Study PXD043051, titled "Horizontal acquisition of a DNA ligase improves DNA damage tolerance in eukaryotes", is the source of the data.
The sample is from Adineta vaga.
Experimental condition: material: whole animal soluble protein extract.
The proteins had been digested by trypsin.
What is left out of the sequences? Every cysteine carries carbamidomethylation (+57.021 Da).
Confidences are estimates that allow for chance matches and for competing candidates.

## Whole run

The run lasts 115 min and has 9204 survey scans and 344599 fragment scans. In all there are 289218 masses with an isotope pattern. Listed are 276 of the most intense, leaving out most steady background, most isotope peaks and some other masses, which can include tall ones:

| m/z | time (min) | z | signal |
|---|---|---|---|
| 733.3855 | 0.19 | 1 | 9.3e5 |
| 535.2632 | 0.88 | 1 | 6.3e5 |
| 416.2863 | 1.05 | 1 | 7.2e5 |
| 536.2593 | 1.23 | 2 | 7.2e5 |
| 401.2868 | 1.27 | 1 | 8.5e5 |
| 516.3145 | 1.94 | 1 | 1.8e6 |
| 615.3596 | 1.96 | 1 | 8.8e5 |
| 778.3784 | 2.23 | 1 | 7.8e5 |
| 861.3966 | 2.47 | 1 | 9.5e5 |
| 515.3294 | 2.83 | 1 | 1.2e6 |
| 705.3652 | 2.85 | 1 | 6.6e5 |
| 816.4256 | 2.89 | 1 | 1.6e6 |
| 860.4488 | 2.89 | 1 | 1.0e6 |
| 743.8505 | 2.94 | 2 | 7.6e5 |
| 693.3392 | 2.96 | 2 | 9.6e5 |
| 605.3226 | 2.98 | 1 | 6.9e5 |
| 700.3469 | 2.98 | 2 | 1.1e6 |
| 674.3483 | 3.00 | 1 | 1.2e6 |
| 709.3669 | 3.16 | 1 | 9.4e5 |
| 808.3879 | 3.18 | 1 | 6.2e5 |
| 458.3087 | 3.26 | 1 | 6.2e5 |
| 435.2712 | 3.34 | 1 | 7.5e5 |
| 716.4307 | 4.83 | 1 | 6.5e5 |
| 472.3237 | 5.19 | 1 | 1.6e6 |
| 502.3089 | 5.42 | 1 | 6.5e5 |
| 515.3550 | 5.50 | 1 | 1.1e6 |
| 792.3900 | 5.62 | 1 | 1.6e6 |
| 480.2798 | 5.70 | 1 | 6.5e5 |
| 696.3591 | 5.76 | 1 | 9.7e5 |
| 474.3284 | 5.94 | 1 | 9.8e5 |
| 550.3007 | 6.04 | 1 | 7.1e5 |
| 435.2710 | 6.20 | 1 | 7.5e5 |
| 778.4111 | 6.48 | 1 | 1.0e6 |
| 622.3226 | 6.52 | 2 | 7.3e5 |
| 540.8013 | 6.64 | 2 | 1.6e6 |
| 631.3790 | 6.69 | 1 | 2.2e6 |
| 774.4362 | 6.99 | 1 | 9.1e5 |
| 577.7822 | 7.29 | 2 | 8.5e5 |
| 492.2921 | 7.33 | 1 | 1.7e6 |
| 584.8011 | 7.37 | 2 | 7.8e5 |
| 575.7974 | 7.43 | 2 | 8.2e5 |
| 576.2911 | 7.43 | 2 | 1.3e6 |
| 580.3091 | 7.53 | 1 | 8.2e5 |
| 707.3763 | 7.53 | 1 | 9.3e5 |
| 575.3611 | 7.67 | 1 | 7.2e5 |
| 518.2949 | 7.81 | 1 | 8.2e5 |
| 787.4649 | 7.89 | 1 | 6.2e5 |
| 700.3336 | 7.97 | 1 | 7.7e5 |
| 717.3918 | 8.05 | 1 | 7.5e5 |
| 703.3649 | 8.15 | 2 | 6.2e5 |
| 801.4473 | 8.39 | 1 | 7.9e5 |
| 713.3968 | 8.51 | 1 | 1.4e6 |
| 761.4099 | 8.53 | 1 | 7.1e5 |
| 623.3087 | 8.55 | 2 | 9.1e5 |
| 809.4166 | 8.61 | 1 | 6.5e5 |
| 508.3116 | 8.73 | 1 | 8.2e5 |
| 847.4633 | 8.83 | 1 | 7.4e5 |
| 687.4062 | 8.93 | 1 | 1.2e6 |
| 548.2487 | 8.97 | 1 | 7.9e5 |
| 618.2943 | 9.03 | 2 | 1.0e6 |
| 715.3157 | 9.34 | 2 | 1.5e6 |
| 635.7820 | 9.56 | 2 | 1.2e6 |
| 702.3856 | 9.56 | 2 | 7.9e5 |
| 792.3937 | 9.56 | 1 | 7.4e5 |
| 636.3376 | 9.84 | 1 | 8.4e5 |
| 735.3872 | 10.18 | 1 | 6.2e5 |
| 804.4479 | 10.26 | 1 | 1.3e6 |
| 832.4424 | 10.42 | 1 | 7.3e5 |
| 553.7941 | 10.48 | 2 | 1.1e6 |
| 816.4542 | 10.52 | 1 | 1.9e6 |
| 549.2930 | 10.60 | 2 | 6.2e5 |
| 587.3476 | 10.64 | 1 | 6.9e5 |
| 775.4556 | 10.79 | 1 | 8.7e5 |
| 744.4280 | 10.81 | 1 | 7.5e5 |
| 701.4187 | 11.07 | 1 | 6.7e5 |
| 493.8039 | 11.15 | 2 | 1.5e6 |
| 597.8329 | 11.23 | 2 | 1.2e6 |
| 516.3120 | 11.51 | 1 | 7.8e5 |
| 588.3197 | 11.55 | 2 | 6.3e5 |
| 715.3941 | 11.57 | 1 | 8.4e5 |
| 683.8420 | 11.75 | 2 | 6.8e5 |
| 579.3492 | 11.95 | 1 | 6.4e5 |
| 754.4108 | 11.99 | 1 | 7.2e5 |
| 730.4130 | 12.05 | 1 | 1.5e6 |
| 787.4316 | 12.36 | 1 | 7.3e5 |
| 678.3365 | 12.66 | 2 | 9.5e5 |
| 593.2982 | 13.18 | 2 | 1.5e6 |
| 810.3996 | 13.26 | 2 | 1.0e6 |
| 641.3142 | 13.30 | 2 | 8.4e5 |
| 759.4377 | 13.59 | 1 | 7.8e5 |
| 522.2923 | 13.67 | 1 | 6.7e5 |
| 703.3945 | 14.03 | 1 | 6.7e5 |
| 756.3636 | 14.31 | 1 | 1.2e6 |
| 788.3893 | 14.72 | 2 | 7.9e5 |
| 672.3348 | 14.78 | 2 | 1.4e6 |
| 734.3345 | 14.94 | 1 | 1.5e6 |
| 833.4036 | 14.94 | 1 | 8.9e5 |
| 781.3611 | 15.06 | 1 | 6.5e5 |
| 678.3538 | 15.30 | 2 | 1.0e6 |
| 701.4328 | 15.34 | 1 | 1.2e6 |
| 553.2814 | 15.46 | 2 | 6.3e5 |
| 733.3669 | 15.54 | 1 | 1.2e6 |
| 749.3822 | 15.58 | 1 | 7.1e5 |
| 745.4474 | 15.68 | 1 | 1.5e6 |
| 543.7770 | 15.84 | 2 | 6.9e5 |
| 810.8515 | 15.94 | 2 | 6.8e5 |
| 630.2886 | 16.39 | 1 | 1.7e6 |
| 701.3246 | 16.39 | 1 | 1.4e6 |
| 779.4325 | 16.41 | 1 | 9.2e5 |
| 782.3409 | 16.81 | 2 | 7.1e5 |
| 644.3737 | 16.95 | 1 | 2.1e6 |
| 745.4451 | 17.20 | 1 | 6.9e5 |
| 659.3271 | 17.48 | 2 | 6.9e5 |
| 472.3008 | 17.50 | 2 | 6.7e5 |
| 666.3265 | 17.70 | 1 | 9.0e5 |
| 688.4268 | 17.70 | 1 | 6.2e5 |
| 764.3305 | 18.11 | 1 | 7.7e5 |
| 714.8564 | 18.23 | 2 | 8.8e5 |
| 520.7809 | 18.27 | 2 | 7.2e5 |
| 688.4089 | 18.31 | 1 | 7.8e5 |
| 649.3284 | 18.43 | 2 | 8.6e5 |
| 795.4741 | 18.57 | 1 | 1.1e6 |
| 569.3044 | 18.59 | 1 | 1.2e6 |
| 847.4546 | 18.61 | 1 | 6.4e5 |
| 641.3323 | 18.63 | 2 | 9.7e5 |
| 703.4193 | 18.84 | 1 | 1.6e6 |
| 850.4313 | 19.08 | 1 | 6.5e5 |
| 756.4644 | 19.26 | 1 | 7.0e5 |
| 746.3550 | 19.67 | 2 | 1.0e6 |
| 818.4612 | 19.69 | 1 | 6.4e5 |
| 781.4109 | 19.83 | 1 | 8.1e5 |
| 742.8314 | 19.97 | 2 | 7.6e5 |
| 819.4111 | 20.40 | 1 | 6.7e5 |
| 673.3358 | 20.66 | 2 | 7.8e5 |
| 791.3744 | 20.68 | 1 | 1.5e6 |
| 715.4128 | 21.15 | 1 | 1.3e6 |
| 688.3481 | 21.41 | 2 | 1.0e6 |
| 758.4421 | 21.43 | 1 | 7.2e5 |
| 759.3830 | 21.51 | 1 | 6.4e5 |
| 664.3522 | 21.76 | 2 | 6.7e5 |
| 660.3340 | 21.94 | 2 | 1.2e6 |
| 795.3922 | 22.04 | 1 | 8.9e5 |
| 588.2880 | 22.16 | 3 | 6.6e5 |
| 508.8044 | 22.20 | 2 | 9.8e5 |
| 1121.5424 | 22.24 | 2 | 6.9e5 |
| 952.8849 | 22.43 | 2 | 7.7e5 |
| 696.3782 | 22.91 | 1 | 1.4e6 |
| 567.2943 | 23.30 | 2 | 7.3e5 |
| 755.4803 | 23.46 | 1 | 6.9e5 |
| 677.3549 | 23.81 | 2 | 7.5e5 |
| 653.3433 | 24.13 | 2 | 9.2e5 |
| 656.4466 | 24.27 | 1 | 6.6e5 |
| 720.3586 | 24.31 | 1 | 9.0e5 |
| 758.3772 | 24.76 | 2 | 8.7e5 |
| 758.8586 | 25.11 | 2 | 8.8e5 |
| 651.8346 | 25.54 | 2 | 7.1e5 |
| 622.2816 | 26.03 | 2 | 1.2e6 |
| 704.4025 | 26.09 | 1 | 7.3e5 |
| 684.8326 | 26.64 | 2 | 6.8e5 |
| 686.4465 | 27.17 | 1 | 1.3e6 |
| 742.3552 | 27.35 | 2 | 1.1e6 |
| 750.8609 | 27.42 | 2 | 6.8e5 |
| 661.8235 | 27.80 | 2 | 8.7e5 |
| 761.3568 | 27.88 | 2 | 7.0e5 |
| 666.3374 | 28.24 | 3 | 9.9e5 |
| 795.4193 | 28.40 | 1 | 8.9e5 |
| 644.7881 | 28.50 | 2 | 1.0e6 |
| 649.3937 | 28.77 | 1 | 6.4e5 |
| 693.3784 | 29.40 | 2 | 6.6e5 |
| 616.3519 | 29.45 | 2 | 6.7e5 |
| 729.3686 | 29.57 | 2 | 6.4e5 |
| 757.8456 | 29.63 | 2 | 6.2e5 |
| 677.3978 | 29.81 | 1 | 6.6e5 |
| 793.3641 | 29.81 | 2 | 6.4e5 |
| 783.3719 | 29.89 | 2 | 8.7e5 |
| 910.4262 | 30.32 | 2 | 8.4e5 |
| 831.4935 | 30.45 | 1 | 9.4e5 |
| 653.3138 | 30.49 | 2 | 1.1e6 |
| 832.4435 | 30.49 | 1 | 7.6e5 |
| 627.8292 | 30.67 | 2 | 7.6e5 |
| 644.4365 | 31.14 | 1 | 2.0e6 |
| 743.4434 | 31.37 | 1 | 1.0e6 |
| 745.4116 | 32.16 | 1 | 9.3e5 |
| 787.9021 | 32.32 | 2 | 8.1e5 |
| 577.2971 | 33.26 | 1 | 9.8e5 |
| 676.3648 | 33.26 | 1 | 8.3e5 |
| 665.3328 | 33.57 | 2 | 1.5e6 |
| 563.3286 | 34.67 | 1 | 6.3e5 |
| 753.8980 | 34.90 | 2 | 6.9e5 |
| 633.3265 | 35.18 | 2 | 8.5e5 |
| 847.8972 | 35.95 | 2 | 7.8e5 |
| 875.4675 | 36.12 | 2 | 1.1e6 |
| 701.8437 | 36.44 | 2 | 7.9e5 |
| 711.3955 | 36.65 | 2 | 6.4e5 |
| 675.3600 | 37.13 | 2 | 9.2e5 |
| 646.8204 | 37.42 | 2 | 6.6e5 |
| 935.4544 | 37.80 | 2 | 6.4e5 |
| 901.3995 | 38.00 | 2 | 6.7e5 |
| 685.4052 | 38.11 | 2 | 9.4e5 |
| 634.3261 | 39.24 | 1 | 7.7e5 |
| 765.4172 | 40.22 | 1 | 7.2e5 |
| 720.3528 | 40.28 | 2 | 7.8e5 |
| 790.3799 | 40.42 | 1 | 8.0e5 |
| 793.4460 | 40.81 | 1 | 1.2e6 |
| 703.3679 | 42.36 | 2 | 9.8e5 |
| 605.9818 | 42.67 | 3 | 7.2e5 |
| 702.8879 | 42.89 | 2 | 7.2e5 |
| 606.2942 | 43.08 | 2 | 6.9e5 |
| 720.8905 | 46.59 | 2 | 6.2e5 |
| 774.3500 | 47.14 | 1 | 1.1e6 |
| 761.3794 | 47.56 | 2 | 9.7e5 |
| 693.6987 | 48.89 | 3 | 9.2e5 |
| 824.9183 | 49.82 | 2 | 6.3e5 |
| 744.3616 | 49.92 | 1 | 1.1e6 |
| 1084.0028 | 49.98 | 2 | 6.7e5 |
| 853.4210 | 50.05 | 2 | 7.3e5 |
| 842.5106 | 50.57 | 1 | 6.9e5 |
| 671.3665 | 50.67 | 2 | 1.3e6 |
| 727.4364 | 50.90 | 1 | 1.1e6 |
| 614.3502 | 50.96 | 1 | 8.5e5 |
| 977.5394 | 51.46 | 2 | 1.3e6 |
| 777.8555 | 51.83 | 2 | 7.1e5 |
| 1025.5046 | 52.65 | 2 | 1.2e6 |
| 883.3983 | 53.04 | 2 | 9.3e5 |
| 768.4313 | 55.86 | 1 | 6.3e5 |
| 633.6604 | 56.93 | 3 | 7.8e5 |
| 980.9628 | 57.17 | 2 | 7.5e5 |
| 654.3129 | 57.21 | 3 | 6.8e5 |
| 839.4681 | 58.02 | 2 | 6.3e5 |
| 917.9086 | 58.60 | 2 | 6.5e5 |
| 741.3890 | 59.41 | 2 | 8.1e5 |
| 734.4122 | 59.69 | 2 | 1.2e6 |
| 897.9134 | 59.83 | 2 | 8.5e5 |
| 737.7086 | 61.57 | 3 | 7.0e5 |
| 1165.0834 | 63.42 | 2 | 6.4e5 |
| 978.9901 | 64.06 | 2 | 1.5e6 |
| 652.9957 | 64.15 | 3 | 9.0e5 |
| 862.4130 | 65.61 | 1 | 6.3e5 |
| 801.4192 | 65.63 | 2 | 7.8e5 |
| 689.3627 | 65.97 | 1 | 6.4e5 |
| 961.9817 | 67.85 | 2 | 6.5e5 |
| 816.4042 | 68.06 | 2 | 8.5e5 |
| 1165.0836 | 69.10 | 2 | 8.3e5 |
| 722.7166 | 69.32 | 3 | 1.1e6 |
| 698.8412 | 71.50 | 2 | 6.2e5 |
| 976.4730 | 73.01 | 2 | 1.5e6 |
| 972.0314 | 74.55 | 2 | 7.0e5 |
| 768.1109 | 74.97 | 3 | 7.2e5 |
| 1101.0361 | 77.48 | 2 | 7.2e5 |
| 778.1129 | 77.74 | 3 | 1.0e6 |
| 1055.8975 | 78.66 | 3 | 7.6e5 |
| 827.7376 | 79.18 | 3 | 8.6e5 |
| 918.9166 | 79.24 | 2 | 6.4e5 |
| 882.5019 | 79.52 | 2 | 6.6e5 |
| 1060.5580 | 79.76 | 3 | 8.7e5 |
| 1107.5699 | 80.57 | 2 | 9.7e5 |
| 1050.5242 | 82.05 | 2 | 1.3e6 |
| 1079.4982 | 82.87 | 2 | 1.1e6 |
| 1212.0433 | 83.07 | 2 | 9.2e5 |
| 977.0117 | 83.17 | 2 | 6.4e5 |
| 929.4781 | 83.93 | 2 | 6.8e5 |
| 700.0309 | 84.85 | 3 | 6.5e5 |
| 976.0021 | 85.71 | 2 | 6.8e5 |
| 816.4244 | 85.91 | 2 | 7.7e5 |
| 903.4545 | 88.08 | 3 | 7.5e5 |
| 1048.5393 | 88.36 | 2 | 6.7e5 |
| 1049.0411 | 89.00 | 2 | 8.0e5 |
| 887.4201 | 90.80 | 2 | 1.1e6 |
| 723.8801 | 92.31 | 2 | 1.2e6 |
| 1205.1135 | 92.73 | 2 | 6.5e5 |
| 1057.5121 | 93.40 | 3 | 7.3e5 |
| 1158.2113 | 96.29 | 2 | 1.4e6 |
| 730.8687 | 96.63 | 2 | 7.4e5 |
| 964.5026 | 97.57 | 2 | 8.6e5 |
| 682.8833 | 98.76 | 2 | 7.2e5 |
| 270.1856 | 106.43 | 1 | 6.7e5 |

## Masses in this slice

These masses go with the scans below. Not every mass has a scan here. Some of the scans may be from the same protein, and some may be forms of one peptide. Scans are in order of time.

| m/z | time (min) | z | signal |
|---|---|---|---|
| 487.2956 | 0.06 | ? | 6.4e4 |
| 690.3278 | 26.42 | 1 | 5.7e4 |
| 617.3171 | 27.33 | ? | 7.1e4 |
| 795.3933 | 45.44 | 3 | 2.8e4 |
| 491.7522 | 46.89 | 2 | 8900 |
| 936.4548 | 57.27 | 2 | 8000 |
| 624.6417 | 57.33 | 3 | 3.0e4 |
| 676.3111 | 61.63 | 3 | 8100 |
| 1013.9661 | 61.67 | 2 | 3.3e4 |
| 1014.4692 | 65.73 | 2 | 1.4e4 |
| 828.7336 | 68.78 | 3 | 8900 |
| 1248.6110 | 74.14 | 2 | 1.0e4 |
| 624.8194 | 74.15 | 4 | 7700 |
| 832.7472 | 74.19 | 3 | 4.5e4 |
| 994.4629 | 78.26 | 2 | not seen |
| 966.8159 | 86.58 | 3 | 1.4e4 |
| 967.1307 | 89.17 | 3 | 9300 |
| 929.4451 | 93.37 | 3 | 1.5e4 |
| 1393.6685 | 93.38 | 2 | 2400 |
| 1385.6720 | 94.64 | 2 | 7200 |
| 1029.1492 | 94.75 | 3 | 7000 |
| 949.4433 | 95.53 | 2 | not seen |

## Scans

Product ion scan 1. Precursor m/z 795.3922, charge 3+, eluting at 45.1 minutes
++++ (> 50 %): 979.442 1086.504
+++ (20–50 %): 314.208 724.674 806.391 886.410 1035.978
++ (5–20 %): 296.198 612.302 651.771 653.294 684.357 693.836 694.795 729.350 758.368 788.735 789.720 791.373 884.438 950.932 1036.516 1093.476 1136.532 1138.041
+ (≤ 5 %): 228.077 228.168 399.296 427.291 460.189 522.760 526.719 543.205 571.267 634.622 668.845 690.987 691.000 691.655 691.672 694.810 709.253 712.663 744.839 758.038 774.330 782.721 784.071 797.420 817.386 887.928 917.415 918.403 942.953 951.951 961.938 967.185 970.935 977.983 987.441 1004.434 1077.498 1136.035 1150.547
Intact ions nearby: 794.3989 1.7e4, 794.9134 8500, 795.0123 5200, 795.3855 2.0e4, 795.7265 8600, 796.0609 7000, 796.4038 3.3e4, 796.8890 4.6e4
Candidate sequences: unassigned

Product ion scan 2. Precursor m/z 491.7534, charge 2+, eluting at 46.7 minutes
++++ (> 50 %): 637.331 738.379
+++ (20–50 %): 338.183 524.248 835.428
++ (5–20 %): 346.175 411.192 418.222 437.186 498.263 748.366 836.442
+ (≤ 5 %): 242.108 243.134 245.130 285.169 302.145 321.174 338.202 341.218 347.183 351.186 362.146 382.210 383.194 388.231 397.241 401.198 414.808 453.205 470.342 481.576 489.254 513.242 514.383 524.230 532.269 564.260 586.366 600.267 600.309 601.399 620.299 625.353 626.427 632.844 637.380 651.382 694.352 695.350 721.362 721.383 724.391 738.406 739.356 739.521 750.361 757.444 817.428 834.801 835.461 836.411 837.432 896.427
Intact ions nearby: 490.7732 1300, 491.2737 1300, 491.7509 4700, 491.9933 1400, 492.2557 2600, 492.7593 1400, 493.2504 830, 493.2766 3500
Candidate sequences:
- FPTLADYR 0.99
Protein: a variant or close relative of Glycosyl hydrolase family 13 catalytic domain-containing protein (EDS130_LOCUS3052, A0A813QER8, Adineta ricciae)
Fragment annotation:
* 338.183 = y2
* 453.205 = y3
* 524.248 = y4
* 637.331 = y5
* 738.379 = y6
* 835.428 = y7
* 418.222 = y7 2+
* 245.130 = b2
* 346.175 = b3
* 620.299 = y5-NH3
* 721.362 = y6-NH3
* 817.428 = y7-H2O

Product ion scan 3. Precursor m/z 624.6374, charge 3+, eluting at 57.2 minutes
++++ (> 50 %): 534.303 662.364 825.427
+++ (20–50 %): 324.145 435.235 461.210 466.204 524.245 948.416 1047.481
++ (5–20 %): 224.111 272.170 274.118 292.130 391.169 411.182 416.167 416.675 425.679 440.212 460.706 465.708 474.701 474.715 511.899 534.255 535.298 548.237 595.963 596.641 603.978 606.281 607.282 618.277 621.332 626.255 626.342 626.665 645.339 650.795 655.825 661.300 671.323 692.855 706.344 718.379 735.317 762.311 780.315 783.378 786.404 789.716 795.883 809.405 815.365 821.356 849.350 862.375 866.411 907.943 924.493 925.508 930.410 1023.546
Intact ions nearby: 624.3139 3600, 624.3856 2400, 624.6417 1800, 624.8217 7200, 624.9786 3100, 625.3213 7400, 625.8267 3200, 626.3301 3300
Candidate sequences:
- DWWHHSVVYQVYPR 0.99
Protein: a variant or close relative of Glycosyl hydrolase family 13 catalytic domain-containing protein (EDS130_LOCUS3052, A0A813QER8, Adineta ricciae)
Fragment annotation:
* 272.170 = y2
* 435.235 = y3
* 534.303 = y4
* 662.364 = y5
* 825.427 = y6
* 924.493 = y7
* 692.855 = y11 2+
* 762.311 = b5
* 849.350 = b6
* 948.416 = b7
* 474.715 = b7 2+
* 1047.481 = b8
* 524.245 = b8 2+
* 645.339 = y5-NH3
* 416.167 = b6-H2O 2+
* 930.410 = b7-H2O
* 465.708 = b7-H2O 2+
* 661.300 = b10-NH3 2+
* 274.118 = a2
* 292.130 = internal YQ
* 324.145 = internal WH
* 548.237 = internal WHHS

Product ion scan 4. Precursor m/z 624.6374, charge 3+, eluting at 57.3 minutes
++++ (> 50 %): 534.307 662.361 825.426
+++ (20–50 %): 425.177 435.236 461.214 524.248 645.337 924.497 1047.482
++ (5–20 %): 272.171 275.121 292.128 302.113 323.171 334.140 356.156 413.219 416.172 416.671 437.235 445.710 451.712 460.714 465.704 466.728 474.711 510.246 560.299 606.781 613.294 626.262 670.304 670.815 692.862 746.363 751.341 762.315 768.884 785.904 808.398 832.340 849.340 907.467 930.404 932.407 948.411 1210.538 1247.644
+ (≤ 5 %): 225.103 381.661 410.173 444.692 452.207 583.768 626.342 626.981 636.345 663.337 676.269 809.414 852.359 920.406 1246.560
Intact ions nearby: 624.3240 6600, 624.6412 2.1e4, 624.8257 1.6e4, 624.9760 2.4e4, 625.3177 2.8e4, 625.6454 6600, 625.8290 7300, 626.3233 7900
Same precursor as scan 3 and at about the same time. Recurring here: that scan's b8 2+, y2, y3, y4, y5, y6, y7 and y11 2+.
Candidate sequences:
- DWWHHSVVYQVYPR 0.99
Protein: a variant or close relative of Glycosyl hydrolase family 13 catalytic domain-containing protein (EDS130_LOCUS3052, A0A813QER8, Adineta ricciae)
Fragment annotation:
* 272.171 = y2
* 435.236 = y3
* 534.307 = y4
* 662.361 = y5
* 825.426 = y6
* 413.219 = y6 2+
* 924.497 = y7
* 1247.644 = y10
* 692.862 = y11 2+
* 785.904 = y12 2+
* 302.113 = b2
* 762.315 = b5
* 381.661 = b5 2+
* 849.340 = b6
* 425.177 = b6 2+
* 948.411 = b7
* 474.711 = b7 2+
* 1047.482 = b8
* 524.248 = b8 2+
* 1210.538 = b9
* 645.337 = y5-NH3
* 323.171 = y5-NH3 2+
* 808.398 = y6-NH3
* 907.467 = y7-NH3
* 416.172 = b6-H2O 2+
* 930.404 = b7-H2O
* 465.704 = b7-H2O 2+
* 292.128 = internal YQ

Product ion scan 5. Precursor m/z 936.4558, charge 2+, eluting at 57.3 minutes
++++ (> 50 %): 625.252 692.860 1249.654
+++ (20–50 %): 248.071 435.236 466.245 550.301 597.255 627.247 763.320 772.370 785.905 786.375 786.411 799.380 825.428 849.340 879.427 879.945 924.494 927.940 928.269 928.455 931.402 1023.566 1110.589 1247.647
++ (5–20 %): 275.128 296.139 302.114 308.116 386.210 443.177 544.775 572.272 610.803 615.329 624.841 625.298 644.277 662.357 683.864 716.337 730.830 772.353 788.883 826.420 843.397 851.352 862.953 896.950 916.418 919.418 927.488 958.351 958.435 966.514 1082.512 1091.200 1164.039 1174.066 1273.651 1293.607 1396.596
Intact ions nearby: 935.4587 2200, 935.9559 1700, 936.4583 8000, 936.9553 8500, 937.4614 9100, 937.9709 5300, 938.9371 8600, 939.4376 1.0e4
Same neutral mass as scan 3, in a different charge state and at about the same time. Recurring here: scan 3's b6, y3, y5, y6, y7 and y11 2+.
Candidate sequences:
- DWWHHSVVYQVYPR 0.99
Protein: a variant or close relative of Glycosyl hydrolase family 13 catalytic domain-containing protein (EDS130_LOCUS3052, A0A813QER8, Adineta ricciae)
Fragment annotation:
* 435.236 = y3
* 662.357 = y5
* 825.428 = y6
* 924.494 = y7
* 1023.566 = y8
* 1110.589 = y9
* 1247.647 = y10
* 692.860 = y11 2+
* 785.905 = y12 2+
* 302.114 = b2
* 625.252 = b4
* 849.340 = b6
* 615.329 = y10-H2O 2+
* 683.864 = y11-H2O 2+
* 597.255 = a4
* 927.940 = p-NH3 2+
* 786.411 = y12 2+ isotope

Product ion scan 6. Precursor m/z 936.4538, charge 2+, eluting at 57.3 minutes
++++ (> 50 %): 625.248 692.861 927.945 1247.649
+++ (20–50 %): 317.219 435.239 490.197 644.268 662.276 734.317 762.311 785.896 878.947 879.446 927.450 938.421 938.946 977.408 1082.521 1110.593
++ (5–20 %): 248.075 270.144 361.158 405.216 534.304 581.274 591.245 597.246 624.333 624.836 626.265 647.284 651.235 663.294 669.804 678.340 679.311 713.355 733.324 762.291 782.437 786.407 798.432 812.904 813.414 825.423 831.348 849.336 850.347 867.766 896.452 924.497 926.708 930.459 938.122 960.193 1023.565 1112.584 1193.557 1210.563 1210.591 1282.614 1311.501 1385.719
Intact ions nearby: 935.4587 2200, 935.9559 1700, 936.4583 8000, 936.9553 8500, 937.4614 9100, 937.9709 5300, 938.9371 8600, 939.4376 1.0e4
Same neutral mass as scan 3, at another charge and at about the same time. Recurring here: that scan's b5, b6, y3, y4, y6, y7 and y11 2+.
Candidate sequences:
- DWWHHSVVYQVYPR 0.99
Protein: a variant or close relative of Glycosyl hydrolase family 13 catalytic domain-containing protein (EDS130_LOCUS3052, A0A813QER8, Adineta ricciae)
Fragment annotation:
* 435.239 = y3
* 534.304 = y4
* 825.423 = y6
* 924.497 = y7
* 1023.565 = y8
* 1110.593 = y9
* 1247.649 = y10
* 624.333 = y10 2+
* 692.861 = y11 2+
* 785.896 = y12 2+
* 878.947 = y13 2+
* 625.248 = b4
* 762.311 = b5
* 849.336 = b6
* 1210.563 = b9
* 669.804 = b10 2+
* 831.348 = b6-H2O
* 734.317 = a5
* 927.450 = p-H2O 2+
* 927.945 = p-NH3 2+
* 647.284 = internal WWHH
* 624.836 = y10 2+ isotope
* 879.446 = y13 2+ isotope

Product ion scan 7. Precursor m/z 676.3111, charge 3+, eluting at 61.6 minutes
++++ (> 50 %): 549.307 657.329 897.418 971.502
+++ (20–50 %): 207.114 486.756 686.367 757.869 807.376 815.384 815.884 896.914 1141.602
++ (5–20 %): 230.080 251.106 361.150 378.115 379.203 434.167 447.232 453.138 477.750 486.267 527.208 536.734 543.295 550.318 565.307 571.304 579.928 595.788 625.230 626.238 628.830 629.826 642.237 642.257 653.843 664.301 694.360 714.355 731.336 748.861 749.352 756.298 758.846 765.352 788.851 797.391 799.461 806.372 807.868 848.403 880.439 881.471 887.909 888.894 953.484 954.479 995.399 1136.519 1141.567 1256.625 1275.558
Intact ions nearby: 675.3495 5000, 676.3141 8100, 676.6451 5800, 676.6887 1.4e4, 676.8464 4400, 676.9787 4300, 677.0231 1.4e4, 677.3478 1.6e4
Candidate sequences:
- SFYDSNGDGIGDIHGITMK 0.99
Protein: a variant or close relative of Glycosyl hydrolase family 13 catalytic domain-containing protein (EDS130_LOCUS3052, A0A813QER8, Adineta ricciae)
Fragment annotation:
* 379.203 = y3
* 549.307 = y5
* 686.367 = y6
* 799.461 = y7
* 971.502 = y9
* 1141.602 = y11
* 571.304 = y11 2+
* 1256.625 = y12
* 628.830 = y12 2+
* 657.329 = y13 2+
* 714.355 = y14 2+
* 757.869 = y15 2+
* 815.384 = y16 2+
* 896.914 = y17 2+
* 953.484 = y9-H2O
* 954.479 = y9-NH3
* 748.861 = y15-H2O 2+
* 749.352 = y15-NH3 2+
* 806.372 = y16-H2O 2+
* 887.909 = y17-H2O 2+
* 207.114 = a2
* 815.884 = y16 2+ isotope
* 897.418 = y17 2+ isotope

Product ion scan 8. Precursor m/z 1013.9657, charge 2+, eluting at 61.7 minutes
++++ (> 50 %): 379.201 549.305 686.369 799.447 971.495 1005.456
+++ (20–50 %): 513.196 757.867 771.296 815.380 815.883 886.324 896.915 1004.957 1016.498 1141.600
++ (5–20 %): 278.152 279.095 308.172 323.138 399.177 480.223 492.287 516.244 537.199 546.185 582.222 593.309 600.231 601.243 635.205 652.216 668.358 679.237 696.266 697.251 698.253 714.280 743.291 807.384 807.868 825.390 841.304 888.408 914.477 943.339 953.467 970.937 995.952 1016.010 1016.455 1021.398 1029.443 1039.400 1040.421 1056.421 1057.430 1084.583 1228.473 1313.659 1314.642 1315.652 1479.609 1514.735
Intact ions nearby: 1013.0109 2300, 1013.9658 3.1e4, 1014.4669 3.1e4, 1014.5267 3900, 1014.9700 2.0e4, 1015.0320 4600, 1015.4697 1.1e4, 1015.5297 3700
Same neutral mass as scan 7, in a different charge state and at about the same time. The peaks in common include that scan's y5, y6, y7, y9, y11, y15 2+, y16 2+ and y17 2+.
Candidate sequences:
- SFYDSNGDGIGDIHGITMK 0.99
Protein: a variant or close relative of Glycosyl hydrolase family 13 catalytic domain-containing protein (EDS130_LOCUS3052, A0A813QER8, Adineta ricciae)
Fragment annotation:
* 278.152 = y2
* 379.201 = y3
* 492.287 = y4
* 549.305 = y5
* 686.369 = y6
* 799.447 = y7
* 914.477 = y8
* 971.495 = y9
* 1084.583 = y10
* 1141.600 = y11
* 1313.659 = y13
* 1514.735 = y15
* 757.867 = y15 2+
* 815.380 = y16 2+
* 896.915 = y17 2+
* 513.196 = b4
* 600.231 = b5
* 714.280 = b6
* 771.296 = b7
* 886.324 = b8
* 943.339 = b9
* 1056.421 = b10
* 1228.473 = b12
* 668.358 = y6-H2O
* 888.408 = y17-NH3 2+
* 582.222 = b5-H2O
* 696.266 = b6-H2O
* 697.251 = b6-NH3
* 1039.400 = b10-NH3
* 1004.957 = p-H2O 2+
* 1005.456 = p-NH3 2+
* 279.095 = internal YD
* 308.172 = internal IHG
* 815.883 = y16 2+ isotope

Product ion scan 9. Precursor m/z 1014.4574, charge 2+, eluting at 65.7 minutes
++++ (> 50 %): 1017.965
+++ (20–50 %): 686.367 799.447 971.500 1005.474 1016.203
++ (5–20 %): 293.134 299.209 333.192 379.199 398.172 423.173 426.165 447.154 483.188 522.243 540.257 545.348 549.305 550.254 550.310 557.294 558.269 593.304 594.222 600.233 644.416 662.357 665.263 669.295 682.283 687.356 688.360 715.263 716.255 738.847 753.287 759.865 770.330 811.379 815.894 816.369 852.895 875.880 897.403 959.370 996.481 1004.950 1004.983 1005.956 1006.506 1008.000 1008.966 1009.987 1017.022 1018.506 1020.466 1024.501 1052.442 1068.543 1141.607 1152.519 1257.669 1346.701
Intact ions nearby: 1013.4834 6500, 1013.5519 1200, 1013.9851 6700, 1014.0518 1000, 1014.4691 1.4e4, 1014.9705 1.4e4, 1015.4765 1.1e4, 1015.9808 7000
Relative to scan 8, this peptide measures about 0.98 Da heavier. The peaks in common include scan 8's b5, y3, y5, y6, y7, y9 and y11. Moved by the same mass, divided by the ion's charge: scan 8's b6 to 715.263, y17 2+ to 897.403.
Candidate sequences:
- SFYDSN(+0.98)GDGIGDIHGITMK 0.95
Protein: a variant or close relative of Glycosyl hydrolase family 13 catalytic domain-containing protein (EDS130_LOCUS3052, A0A813QER8, Adineta ricciae)
Fragment annotation:
* 379.199 = y3
* 549.305 = y5
* 686.367 = y6
* 799.447 = y7
* 971.500 = y9
* 1141.607 = y11
* 897.403 = y17 2+
* 398.172 = b3
* 600.233 = b5
* 715.263 = b6
* 875.880 = b17 2+
* 1005.956 = p-NH3 2+
* 426.165 = internal FYD

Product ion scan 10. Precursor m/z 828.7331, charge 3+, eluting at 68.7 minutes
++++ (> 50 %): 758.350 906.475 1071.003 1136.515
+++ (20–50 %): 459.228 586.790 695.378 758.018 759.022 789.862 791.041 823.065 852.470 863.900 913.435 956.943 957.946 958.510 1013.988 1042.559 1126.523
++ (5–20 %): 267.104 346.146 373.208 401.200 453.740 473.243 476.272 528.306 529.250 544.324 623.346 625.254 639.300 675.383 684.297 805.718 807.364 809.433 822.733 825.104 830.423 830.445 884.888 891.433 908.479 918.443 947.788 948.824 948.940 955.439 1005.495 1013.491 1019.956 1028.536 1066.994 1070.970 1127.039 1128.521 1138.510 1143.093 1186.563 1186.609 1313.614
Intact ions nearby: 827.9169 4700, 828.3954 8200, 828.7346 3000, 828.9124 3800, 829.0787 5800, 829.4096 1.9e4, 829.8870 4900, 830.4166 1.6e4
Candidate sequences:
- LVM(+15.99)DLAVNHTSDEHPWFIESK 0.95
Protein: a variant or close relative of Glycosyl hydrolase family 13 catalytic domain-containing protein (EDS130_LOCUS3052, A0A813QER8, Adineta ricciae)
Fragment annotation:
* 476.272 = y4
* 623.346 = y5
* 809.433 = y6
* 906.475 = y7
* 453.740 = y7 2+
* 586.790 = y9 2+
* 863.900 = y14 2+
* 913.435 = y15 2+
* 948.940 = y16 2+
* 1005.495 = y17 2+
* 1136.515 = y19 2+
* 758.018 = y19 3+
* 791.041 = y20 3+
* 789.862 = b14 2+
* 822.733 = p-H2O 3+
* 823.065 = p-NH3 3+
* 758.350 = y19 3+ isotope

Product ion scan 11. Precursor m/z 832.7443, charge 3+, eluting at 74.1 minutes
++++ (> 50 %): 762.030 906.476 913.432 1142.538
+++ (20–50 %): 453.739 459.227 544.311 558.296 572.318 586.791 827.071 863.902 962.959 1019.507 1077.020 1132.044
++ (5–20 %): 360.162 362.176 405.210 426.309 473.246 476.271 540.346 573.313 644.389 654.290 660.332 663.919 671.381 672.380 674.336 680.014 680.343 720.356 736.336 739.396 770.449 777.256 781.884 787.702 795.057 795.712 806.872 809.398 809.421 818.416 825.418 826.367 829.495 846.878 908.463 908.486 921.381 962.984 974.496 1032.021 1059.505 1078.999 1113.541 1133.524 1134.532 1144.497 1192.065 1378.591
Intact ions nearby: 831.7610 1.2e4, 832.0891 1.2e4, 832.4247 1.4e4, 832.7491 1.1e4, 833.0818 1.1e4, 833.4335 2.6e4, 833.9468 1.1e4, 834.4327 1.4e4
Candidate sequences:
- LVMDLVVNHTSDEHPWFIESK 0.99
Protein: Glycosyl hydrolase family 13 catalytic domain-containing protein (EDS130_LOCUS3052, A0A813QER8, Adineta ricciae)
Fragment annotation:
* 476.271 = y4
* 809.421 = y6
* 405.210 = y6 2+
* 906.476 = y7
* 453.739 = y7 2+
* 586.791 = y9 2+
* 806.872 = y13 2+
* 863.902 = y14 2+
* 913.432 = y15 2+
* 962.959 = y16 2+
* 1019.507 = y17 2+
* 1077.020 = y18 2+
* 1142.538 = y19 2+
* 762.030 = y19 3+
* 1192.065 = y20 2+
* 795.057 = y20 3+
* 459.227 = b4
* 572.318 = b5
* 671.381 = b6
* 770.449 = b7
* 1132.044 = b19 2+
* 1133.524 = y19-H2O 2+
* 827.071 = p-NH3 3+
* 360.162 = internal MDL

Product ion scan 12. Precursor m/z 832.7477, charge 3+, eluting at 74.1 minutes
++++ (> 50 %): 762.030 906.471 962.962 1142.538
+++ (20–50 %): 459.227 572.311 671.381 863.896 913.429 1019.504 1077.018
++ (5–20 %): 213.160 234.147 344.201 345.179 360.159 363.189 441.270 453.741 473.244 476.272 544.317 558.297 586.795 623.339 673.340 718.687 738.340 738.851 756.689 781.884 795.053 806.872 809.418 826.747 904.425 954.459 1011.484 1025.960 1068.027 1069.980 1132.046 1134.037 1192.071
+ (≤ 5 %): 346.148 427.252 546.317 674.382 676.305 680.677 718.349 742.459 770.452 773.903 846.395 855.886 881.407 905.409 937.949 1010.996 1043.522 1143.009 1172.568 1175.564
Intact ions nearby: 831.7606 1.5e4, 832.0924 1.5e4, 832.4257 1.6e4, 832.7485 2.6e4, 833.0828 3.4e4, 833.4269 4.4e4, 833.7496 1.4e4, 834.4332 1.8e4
The same precursor as scan 11 and at about the same time. Shared peaks include scan 11's y15 2+, y16 2+, y17 2+, y18 2+, y19 2+, y19 3+, y20 2+ and y20 3+.
Candidate sequences:
- LVMDLVVNHTSDEHPWFIESK 0.99
Protein: Glycosyl hydrolase family 13 catalytic domain-containing protein (EDS130_LOCUS3052, A0A813QER8, Adineta ricciae)
Fragment annotation:
* 234.147 = y2
* 363.189 = y3
* 476.272 = y4
* 623.339 = y5
* 809.418 = y6
* 906.471 = y7
* 453.741 = y7 2+
* 1043.522 = y8
* 1172.568 = y9
* 586.795 = y9 2+
* 738.340 = y12 2+
* 806.872 = y13 2+
* 863.896 = y14 2+
* 913.429 = y15 2+
* 962.962 = y16 2+
* 1019.504 = y17 2+
* 1077.018 = y18 2+
* 1142.538 = y19 2+
* 762.030 = y19 3+
* 1192.071 = y20 2+
* 795.053 = y20 3+
* 213.160 = b2
* 344.201 = b3
* 459.227 = b4
* 572.311 = b5
* 671.381 = b6
* 770.452 = b7
* 1132.046 = b19 2+
* 1175.564 = b20 2+
* 345.179 = y3-H2O
* 904.425 = y15-H2O 2+
* 718.349 = b13-H2O 2+
* 544.317 = a5
* 826.747 = p-H2O 3+
* 360.159 = internal MDL
* 427.252 = internal DLVV

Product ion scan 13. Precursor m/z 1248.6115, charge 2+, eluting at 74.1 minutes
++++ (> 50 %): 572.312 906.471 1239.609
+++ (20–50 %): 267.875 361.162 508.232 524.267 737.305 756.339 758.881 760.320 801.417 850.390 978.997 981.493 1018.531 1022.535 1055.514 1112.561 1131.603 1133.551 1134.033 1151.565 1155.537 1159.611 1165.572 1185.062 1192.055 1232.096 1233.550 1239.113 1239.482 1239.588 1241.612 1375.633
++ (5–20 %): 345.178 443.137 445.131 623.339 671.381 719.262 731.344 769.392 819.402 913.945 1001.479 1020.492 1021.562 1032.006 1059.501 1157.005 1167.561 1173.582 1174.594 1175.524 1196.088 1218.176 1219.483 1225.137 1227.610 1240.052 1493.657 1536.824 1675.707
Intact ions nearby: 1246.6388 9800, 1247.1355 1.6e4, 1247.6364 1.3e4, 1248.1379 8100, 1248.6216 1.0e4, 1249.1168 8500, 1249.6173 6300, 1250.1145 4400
Same neutral mass as scan 11, in a different charge state and at about the same time. Recurring here: scan 11's b5, b6 and y7.
Candidate sequences:
- LVMDLVVNHTSDEHPWFIESK 0.90
Protein: Glycosyl hydrolase family 13 catalytic domain-containing protein (EDS130_LOCUS3052, A0A813QER8, Adineta ricciae)
Fragment annotation:
* 623.339 = y5
* 906.471 = y7
* 572.312 = b5
* 671.381 = b6
* 1021.562 = b9
* 345.178 = y3-H2O
* 1155.537 = y9-NH3
* 1134.033 = y19-NH3 2+
* 1239.609 = p-H2O 2+

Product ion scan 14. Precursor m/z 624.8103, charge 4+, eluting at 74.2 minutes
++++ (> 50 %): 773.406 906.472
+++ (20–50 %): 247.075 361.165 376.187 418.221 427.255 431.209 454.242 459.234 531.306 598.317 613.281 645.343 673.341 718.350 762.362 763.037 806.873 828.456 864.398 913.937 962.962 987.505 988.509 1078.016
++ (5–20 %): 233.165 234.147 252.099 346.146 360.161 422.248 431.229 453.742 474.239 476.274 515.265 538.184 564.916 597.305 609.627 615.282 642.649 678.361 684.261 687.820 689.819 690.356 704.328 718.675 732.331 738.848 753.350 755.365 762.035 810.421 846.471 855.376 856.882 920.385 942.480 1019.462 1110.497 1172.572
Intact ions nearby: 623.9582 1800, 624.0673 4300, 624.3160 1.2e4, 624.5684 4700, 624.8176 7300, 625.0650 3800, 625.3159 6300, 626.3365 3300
Same neutral mass as scan 11, at another charge and at about the same time. Recurring here: scan 11's b4, y4, y7, y7 2+, y13 2+, y16 2+ and y19 3+.
Candidate sequences:
- LVMDLVVNHTSDEHPWFIESK 0.99
Protein: Glycosyl hydrolase family 13 catalytic domain-containing protein (EDS130_LOCUS3052, A0A813QER8, Adineta ricciae)
Fragment annotation:
* 234.147 = y2
* 476.274 = y4
* 906.472 = y7
* 453.742 = y7 2+
* 1172.572 = y9
* 687.820 = y11 2+
* 806.873 = y13 2+
* 962.962 = y16 2+
* 718.350 = y18 3+
* 762.035 = y19 3+
* 459.234 = b4
* 855.376 = y14-NH3 2+
* 346.146 = internal VMD
* 360.161 = internal MDL
* 427.255 = internal DLVV
* 431.209 = internal PWF
* 673.341 = internal PWFIE

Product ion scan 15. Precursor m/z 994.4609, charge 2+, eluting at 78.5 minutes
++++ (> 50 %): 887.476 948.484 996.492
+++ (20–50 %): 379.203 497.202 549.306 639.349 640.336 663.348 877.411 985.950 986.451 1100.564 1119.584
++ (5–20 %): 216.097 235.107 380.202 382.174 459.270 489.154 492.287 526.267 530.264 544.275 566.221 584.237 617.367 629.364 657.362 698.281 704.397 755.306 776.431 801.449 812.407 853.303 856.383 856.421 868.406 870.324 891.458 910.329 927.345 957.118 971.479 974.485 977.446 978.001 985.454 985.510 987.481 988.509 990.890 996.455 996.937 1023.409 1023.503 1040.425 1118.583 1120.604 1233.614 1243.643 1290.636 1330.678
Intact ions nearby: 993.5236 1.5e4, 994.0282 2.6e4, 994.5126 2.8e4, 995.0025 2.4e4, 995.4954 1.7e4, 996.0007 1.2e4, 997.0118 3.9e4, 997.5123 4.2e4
Candidate sequences:
- SFFDSNGDGIGDINGITMK 0.99
Protein: a variant or close relative of Glycosyl hydrolase family 13 catalytic domain-containing protein (EDS130_LOCUS3052, A0A813QER8, Adineta ricciae)
Fragment annotation:
* 379.203 = y3
* 492.287 = y4
* 549.306 = y5
* 663.348 = y6
* 776.431 = y7
* 891.458 = y8
* 948.484 = y9
* 1118.583 = y11
* 1233.614 = y12
* 1290.636 = y13
* 877.411 = y17 2+
* 235.107 = b2
* 382.174 = b3
* 497.202 = b4
* 584.237 = b5
* 698.281 = b6
* 755.306 = b7
* 870.324 = b8
* 927.345 = b9
* 1040.425 = b10
* 1100.564 = y11-H2O
* 868.406 = y17-H2O 2+
* 566.221 = b5-H2O
* 853.303 = b8-NH3
* 910.329 = b9-NH3
* 1023.409 = b10-NH3
* 985.454 = p-H2O 2+
* 985.950 = p-NH3 2+
* 986.451 = p-NH3 2+ isotope
* 1119.584 = y11 isotope

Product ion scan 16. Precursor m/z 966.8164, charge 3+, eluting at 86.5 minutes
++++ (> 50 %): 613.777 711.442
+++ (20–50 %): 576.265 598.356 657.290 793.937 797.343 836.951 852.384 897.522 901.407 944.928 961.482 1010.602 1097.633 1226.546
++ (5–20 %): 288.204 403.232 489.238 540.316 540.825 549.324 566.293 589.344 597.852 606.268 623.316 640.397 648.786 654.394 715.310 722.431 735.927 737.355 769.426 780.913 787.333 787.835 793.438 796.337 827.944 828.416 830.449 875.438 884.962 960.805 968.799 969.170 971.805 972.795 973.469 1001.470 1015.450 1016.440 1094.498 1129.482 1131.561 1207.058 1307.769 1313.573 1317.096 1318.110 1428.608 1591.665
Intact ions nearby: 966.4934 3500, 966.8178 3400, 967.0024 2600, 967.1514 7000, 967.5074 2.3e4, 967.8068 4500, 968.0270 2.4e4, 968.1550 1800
Candidate sequences:
- KLGADIIWLSPIYDSPNYDNGYDIR 0.99
Protein: Glycosyl hydrolase family 13 catalytic domain-containing protein (EDS130_LOCUS3052, A0A813QER8, Adineta ricciae)
Fragment annotation:
* 288.204 = y2
* 403.232 = y3
* 566.293 = y4
* 623.316 = y5
* 737.355 = y6
* 852.384 = y7
* 1015.450 = y8
* 1129.482 = y9
* 1226.546 = y10
* 613.777 = y10 2+
* 1313.573 = y11
* 657.290 = y11 2+
* 1428.608 = y12
* 1591.665 = y13
* 796.337 = y13 2+
* 901.407 = y15 2+
* 944.928 = y16 2+
* 1001.470 = y17 2+
* 1094.498 = y18 2+
* 598.356 = b6
* 711.442 = b7
* 897.522 = b8
* 1010.602 = b9
* 1097.633 = b10
* 549.324 = b10 2+
* 597.852 = b11 2+
* 1307.769 = b12
* 654.394 = b12 2+
* 735.927 = b13 2+
* 793.438 = b14 2+
* 836.951 = b15 2+
* 648.786 = y11-NH3 2+
* 787.333 = y13-H2O 2+
* 787.835 = y13-NH3 2+
* 540.316 = b10-H2O 2+
* 589.344 = b11-NH3 2+
* 827.944 = b15-H2O 2+
* 960.805 = p-H2O 3+
* 489.238 = internal PIYD
* 576.265 = internal PIYDS
* 793.937 = b14 2+ isotope

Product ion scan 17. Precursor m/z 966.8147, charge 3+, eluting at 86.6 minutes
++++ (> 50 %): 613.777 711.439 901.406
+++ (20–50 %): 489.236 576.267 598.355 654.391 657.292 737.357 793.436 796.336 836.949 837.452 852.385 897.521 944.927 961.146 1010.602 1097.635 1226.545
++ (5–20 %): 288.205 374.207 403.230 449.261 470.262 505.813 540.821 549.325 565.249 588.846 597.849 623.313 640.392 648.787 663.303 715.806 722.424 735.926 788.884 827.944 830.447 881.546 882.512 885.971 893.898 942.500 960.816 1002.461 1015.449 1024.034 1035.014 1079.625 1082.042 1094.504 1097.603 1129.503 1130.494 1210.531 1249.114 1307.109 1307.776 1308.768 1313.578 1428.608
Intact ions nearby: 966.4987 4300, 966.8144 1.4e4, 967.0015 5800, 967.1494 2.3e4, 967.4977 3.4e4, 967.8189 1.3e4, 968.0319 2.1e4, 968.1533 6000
Same precursor as scan 16 and at about the same time. Recurring here: scan 16's y10 2+, y11, y11 2+, y12, y13 2+, y15 2+, y16 2+ and y18 2+.
Candidate sequences:
- KLGADIIWLSPIYDSPNYDNGYDIR 0.99
Protein: Glycosyl hydrolase family 13 catalytic domain-containing protein (EDS130_LOCUS3052, A0A813QER8, Adineta ricciae)
Fragment annotation:
* 288.205 = y2
* 403.230 = y3
* 623.313 = y5
* 737.357 = y6
* 852.385 = y7
* 1015.449 = y8
* 1129.503 = y9
* 565.249 = y9 2+
* 1226.545 = y10
* 613.777 = y10 2+
* 1313.578 = y11
* 657.292 = y11 2+
* 1428.608 = y12
* 796.336 = y13 2+
* 901.406 = y15 2+
* 944.927 = y16 2+
* 1094.504 = y18 2+
* 598.355 = b6
* 711.439 = b7
* 897.521 = b8
* 449.261 = b8 2+
* 1010.602 = b9
* 1097.635 = b10
* 549.325 = b10 2+
* 597.849 = b11 2+
* 1307.776 = b12
* 654.391 = b12 2+
* 735.926 = b13 2+
* 793.436 = b14 2+
* 836.949 = b15 2+
* 942.500 = b17 2+
* 1024.034 = b18 2+
* 648.787 = y11-NH3 2+
* 1079.625 = b10-H2O
* 588.846 = b11-H2O 2+
* 827.944 = b15-H2O 2+
* 960.816 = p-H2O 3+
* 961.146 = p-NH3 3+
* 374.207 = internal PIY
* 489.236 = internal PIYD
* 576.267 = internal PIYDS
* 837.452 = b15 2+ isotope

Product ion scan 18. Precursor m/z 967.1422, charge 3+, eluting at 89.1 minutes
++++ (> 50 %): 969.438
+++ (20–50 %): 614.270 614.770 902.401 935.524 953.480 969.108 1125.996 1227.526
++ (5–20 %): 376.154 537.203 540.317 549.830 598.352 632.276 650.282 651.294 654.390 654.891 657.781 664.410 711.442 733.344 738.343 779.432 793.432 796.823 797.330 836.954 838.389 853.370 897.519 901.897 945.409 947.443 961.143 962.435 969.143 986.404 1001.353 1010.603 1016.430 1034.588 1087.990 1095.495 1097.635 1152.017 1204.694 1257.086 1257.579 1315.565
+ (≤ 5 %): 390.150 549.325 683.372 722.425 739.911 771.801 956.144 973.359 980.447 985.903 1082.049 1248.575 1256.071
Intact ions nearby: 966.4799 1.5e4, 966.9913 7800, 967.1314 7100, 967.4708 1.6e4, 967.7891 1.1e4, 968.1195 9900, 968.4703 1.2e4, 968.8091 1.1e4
Against scan 16, the neutral mass is about 0.98 Da heavier. Shared peaks include scan 16's b7, b8, b9, b10, b10 2+, b12 2+, b14 2+ and b15 2+. Moved by the same mass, divided by the ion's charge: that scan's y6 to 738.343, y7 to 853.370, y8 to 1016.430, y10 to 1227.526, y10 2+ to 614.270.
Candidate sequences:
- KLGADIIWLSPIYDSPNYDN(+0.98)GYDIR 0.80
Protein: Glycosyl hydrolase family 13 catalytic domain-containing protein (EDS130_LOCUS3052, A0A813QER8, Adineta ricciae), if the peptide is right
Fragment annotation:
* 738.343 = y6
* 853.370 = y7
* 1016.430 = y8
* 1227.526 = y10
* 614.270 = y10 2+
* 657.781 = y11 2+
* 796.823 = y13 2+
* 901.897 = y15 2+
* 945.409 = y16 2+
* 598.352 = b6
* 711.442 = b7
* 897.519 = b8
* 1010.603 = b9
* 1097.635 = b10
* 549.325 = b10 2+
* 654.390 = b12 2+
* 793.432 = b14 2+
* 836.954 = b15 2+
* 1257.086 = y21-NH3 2+
* 540.317 = b10-H2O 2+
* 961.143 = p-H2O 3+
* 549.830 = b10 2+ isotope
* 614.770 = y10 2+ isotope
* 654.891 = b12 2+ isotope
* 797.330 = y13 2+ isotope
* 902.401 = y15 2+ isotope
* 1257.579 = y21-NH3 2+ isotope

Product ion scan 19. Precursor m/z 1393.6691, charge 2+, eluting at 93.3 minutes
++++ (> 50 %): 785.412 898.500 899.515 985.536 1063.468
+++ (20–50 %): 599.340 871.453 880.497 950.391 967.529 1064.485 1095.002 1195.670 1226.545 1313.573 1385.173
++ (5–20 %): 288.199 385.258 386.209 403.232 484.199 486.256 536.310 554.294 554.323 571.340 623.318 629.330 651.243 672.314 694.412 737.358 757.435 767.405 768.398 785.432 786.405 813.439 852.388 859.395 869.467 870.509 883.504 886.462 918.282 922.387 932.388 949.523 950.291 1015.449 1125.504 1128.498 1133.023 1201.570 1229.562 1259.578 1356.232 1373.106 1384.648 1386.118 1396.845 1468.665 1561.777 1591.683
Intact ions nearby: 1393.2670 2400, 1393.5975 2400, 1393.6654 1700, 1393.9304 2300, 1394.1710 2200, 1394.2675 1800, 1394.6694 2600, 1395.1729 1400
Candidate sequences: no peptide assigned

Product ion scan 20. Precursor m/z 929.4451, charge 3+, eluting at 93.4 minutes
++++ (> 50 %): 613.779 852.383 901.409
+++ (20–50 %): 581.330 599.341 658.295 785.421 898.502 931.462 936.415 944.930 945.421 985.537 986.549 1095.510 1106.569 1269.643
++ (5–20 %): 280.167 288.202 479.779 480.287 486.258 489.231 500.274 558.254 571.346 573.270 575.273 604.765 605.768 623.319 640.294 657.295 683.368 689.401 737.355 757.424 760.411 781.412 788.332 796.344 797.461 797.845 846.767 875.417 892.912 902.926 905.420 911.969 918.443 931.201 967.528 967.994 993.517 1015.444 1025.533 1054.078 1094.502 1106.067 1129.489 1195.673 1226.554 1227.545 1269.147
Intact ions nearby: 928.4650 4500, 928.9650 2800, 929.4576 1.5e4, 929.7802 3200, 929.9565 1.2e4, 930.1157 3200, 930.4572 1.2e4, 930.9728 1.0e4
Candidate sequences: none found

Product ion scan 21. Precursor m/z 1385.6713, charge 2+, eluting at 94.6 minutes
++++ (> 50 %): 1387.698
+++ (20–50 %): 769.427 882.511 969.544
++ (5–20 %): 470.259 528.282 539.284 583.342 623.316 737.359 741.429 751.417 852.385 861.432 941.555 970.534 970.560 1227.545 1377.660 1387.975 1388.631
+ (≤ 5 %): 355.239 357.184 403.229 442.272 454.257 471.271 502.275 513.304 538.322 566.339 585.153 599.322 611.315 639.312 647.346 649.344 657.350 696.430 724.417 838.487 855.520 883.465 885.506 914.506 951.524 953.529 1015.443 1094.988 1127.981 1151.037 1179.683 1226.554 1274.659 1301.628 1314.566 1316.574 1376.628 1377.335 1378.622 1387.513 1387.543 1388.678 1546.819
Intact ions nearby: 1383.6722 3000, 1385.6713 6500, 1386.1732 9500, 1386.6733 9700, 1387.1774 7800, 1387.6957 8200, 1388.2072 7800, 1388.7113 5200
Relative to scan 17, the neutral mass is about 128.09 Da lighter. Shared peaks include that scan's y3, y5, y6, y7, y8 and y10. Shifted by that mass: scan 17's b6 to 470.259 (b5 here), b7 to 583.342 (b6 here), b8 to 769.427 (b7 here), b9 to 882.511 (b8 here), b10 to 969.544 (b9 here).
Candidate sequences:
- LGADIIWLSPIYDSPNYDNGYDIR 0.99
Protein: Glycosyl hydrolase family 13 catalytic domain-containing protein (EDS130_LOCUS3052, A0A813QER8, Adineta ricciae)
Fragment annotation:
* 403.229 = y3
* 623.316 = y5
* 737.359 = y6
* 852.385 = y7
* 1015.443 = y8
* 1226.554 = y10
* 1151.037 = y19 2+
* 470.259 = b5
* 583.342 = b6
* 769.427 = b7
* 882.511 = b8
* 969.544 = b9
* 1179.683 = b11
* 751.417 = b7-H2O
* 951.524 = b9-H2O
* 741.429 = a7
* 528.282 = internal DIIW

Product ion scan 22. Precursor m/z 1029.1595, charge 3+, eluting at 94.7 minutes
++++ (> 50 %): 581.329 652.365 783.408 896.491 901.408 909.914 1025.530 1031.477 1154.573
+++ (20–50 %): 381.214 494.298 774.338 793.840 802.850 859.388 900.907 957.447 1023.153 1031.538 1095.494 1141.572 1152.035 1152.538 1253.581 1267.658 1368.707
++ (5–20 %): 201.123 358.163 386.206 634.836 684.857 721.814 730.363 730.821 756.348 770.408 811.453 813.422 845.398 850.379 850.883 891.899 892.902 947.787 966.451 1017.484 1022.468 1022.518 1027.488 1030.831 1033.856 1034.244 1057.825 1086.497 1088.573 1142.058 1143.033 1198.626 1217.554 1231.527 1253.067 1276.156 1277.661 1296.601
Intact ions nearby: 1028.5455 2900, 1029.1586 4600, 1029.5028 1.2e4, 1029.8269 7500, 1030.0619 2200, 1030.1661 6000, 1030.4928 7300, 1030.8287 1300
Candidate sequences:
- DIETTNFHSEASQSGLTLEQ(+0.98)IM(+15.99)AAIYAK 0.90
Protein: a variant or close relative of Glycosyl hydrolase family 13 catalytic domain-containing protein (EDS130_LOCUS3052, A0A813QER8, Adineta ricciae)
Fragment annotation:
* 381.214 = y3
* 494.298 = y4
* 783.408 = y7
* 896.491 = y8
* 1025.530 = y9
* 1154.573 = y10
* 1267.658 = y11
* 1368.707 = y12
* 684.857 = y12 2+
* 813.422 = y15 2+
* 358.163 = b3
* 730.821 = b13 2+
* 774.338 = b14 2+
* 802.850 = b15 2+
* 859.388 = b16 2+
* 909.914 = b17 2+
* 966.451 = b18 2+
* 1095.494 = b20 2+
* 1152.035 = b21 2+
* 1296.601 = b24 2+
* 721.814 = b13-H2O 2+
* 793.840 = b15-H2O 2+
* 850.379 = b16-H2O 2+
* 850.883 = b16-NH3 2+
* 900.907 = b17-H2O 2+
* 901.408 = b17-NH3 2+
* 957.447 = b18-H2O 2+
* 1022.468 = b19-NH3 2+
* 1086.497 = b20-H2O 2+
* 1143.033 = b21-H2O 2+
* 201.123 = a2
* 1023.153 = p-H2O 3+
* 386.206 = internal QSGL
* 1152.538 = b21 2+ isotope

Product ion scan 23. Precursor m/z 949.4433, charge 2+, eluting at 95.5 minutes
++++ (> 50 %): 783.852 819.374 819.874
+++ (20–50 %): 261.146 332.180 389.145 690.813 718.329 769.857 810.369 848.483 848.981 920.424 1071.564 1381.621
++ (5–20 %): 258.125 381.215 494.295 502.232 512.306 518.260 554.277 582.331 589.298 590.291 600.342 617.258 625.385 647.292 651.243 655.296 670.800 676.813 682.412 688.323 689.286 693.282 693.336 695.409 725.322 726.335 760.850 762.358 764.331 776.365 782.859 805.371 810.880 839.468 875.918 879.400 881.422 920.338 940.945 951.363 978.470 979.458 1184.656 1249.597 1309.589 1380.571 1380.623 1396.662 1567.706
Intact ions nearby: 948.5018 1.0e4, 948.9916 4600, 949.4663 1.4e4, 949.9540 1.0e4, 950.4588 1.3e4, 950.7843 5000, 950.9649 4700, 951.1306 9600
Candidate sequences:
- SDWLDFRPYEAWAIE 0.50
- SDWLDFRPYEAWALE 0.50
The sequence fits with Ile and with Leu.
Protein: a variant or close relative of Glycosyl hydrolase family 13 catalytic domain-containing protein (EDS130_LOCUS3052, A0A813QER8, Adineta ricciae)
Fragment annotation, assuming the first:
* 261.146 = y2
* 332.180 = y3
* 518.260 = y4
* 589.298 = y5
* 718.329 = y6
* 978.470 = y8
* 1396.662 = y11
* 389.145 = b3
* 502.232 = b4
* 617.258 = b5
* 764.331 = b6
* 920.424 = b7
* 1309.589 = b10
* 655.296 = b10 2+
* 1380.623 = b11
* 690.813 = b11 2+
* 783.852 = b12 2+
* 819.374 = b13 2+
* 875.918 = b14 2+
* 810.369 = b13-H2O 2+
* 940.945 = p-NH3 2+
* 258.125 = internal AW
* 819.874 = b13 2+ isotope

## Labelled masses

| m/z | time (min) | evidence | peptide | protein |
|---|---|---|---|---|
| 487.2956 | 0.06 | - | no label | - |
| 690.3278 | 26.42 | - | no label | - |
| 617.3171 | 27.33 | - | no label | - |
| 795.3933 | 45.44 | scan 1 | no label | - |
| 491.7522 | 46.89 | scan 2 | FPTLADYR | a variant or close relative of Glycosyl hydrolase family 13 catalytic domain-containing protein (A0A813QER8) |
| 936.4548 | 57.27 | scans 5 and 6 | DWWHHSVVYQVYPR | a variant or close relative of Glycosyl hydrolase family 13 catalytic domain-containing protein (A0A813QER8) |
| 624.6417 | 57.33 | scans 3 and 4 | DWWHHSVVYQVYPR | a variant or close relative of Glycosyl hydrolase family 13 catalytic domain-containing protein (A0A813QER8) |
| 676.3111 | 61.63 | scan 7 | SFYDSNGDGIGDIHGITMK | a variant or close relative of Glycosyl hydrolase family 13 catalytic domain-containing protein (A0A813QER8) |
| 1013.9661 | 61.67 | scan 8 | SFYDSNGDGIGDIHGITMK | a variant or close relative of Glycosyl hydrolase family 13 catalytic domain-containing protein (A0A813QER8) |
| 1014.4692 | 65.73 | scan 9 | SFYDSN(+0.98)GDGIGDIHGITMK | a variant or close relative of Glycosyl hydrolase family 13 catalytic domain-containing protein (A0A813QER8) |
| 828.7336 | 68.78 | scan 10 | LVM(+15.99)DLAVNHTSDEHPWFIESK | a variant or close relative of Glycosyl hydrolase family 13 catalytic domain-containing protein (A0A813QER8) |
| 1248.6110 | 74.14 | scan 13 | LVMDLVVNHTSDEHPWFIESK | Glycosyl hydrolase family 13 catalytic domain-containing protein (A0A813QER8) |
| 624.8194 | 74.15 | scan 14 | LVMDLVVNHTSDEHPWFIESK | Glycosyl hydrolase family 13 catalytic domain-containing protein (A0A813QER8) |
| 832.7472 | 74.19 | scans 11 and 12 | LVMDLVVNHTSDEHPWFIESK | Glycosyl hydrolase family 13 catalytic domain-containing protein (A0A813QER8) |
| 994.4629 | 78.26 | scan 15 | SFFDSNGDGIGDINGITMK | a variant or close relative of Glycosyl hydrolase family 13 catalytic domain-containing protein (A0A813QER8) |
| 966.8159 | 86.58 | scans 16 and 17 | KLGADIIWLSPIYDSPNYDNGYDIR | Glycosyl hydrolase family 13 catalytic domain-containing protein (A0A813QER8) |
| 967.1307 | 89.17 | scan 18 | KLGADIIWLSPIYDSPNYDN(+0.98)GYDIR (uncertain) | Glycosyl hydrolase family 13 catalytic domain-containing protein (A0A813QER8), if the peptide is right |
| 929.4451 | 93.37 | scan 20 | no label | - |
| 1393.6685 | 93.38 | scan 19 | no label | - |
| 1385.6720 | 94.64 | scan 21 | LGADIIWLSPIYDSPNYDNGYDIR | Glycosyl hydrolase family 13 catalytic domain-containing protein (A0A813QER8) |
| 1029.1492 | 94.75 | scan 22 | DIETTNFHSEASQSGLTLEQ(+0.98)IM(+15.99)AAIYAK | a variant or close relative of Glycosyl hydrolase family 13 catalytic domain-containing protein (A0A813QER8) |
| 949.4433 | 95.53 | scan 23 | SDWLDFRPYEAWAIE (I or L uncertain) | a variant or close relative of Glycosyl hydrolase family 13 catalytic domain-containing protein (A0A813QER8) |

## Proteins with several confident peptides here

- Scans 2, 3, 4, 5, 6, 7, 8, 9, 10, 11, 12, 13, 14, 15, 16, 17, 21, 22 and 23: 10 peptides of Glycosyl hydrolase family 13 catalytic domain-containing protein (EDS130_LOCUS3052, A0A813QER8, Adineta ricciae) or of its close relatives. Scan 18 may belong here too.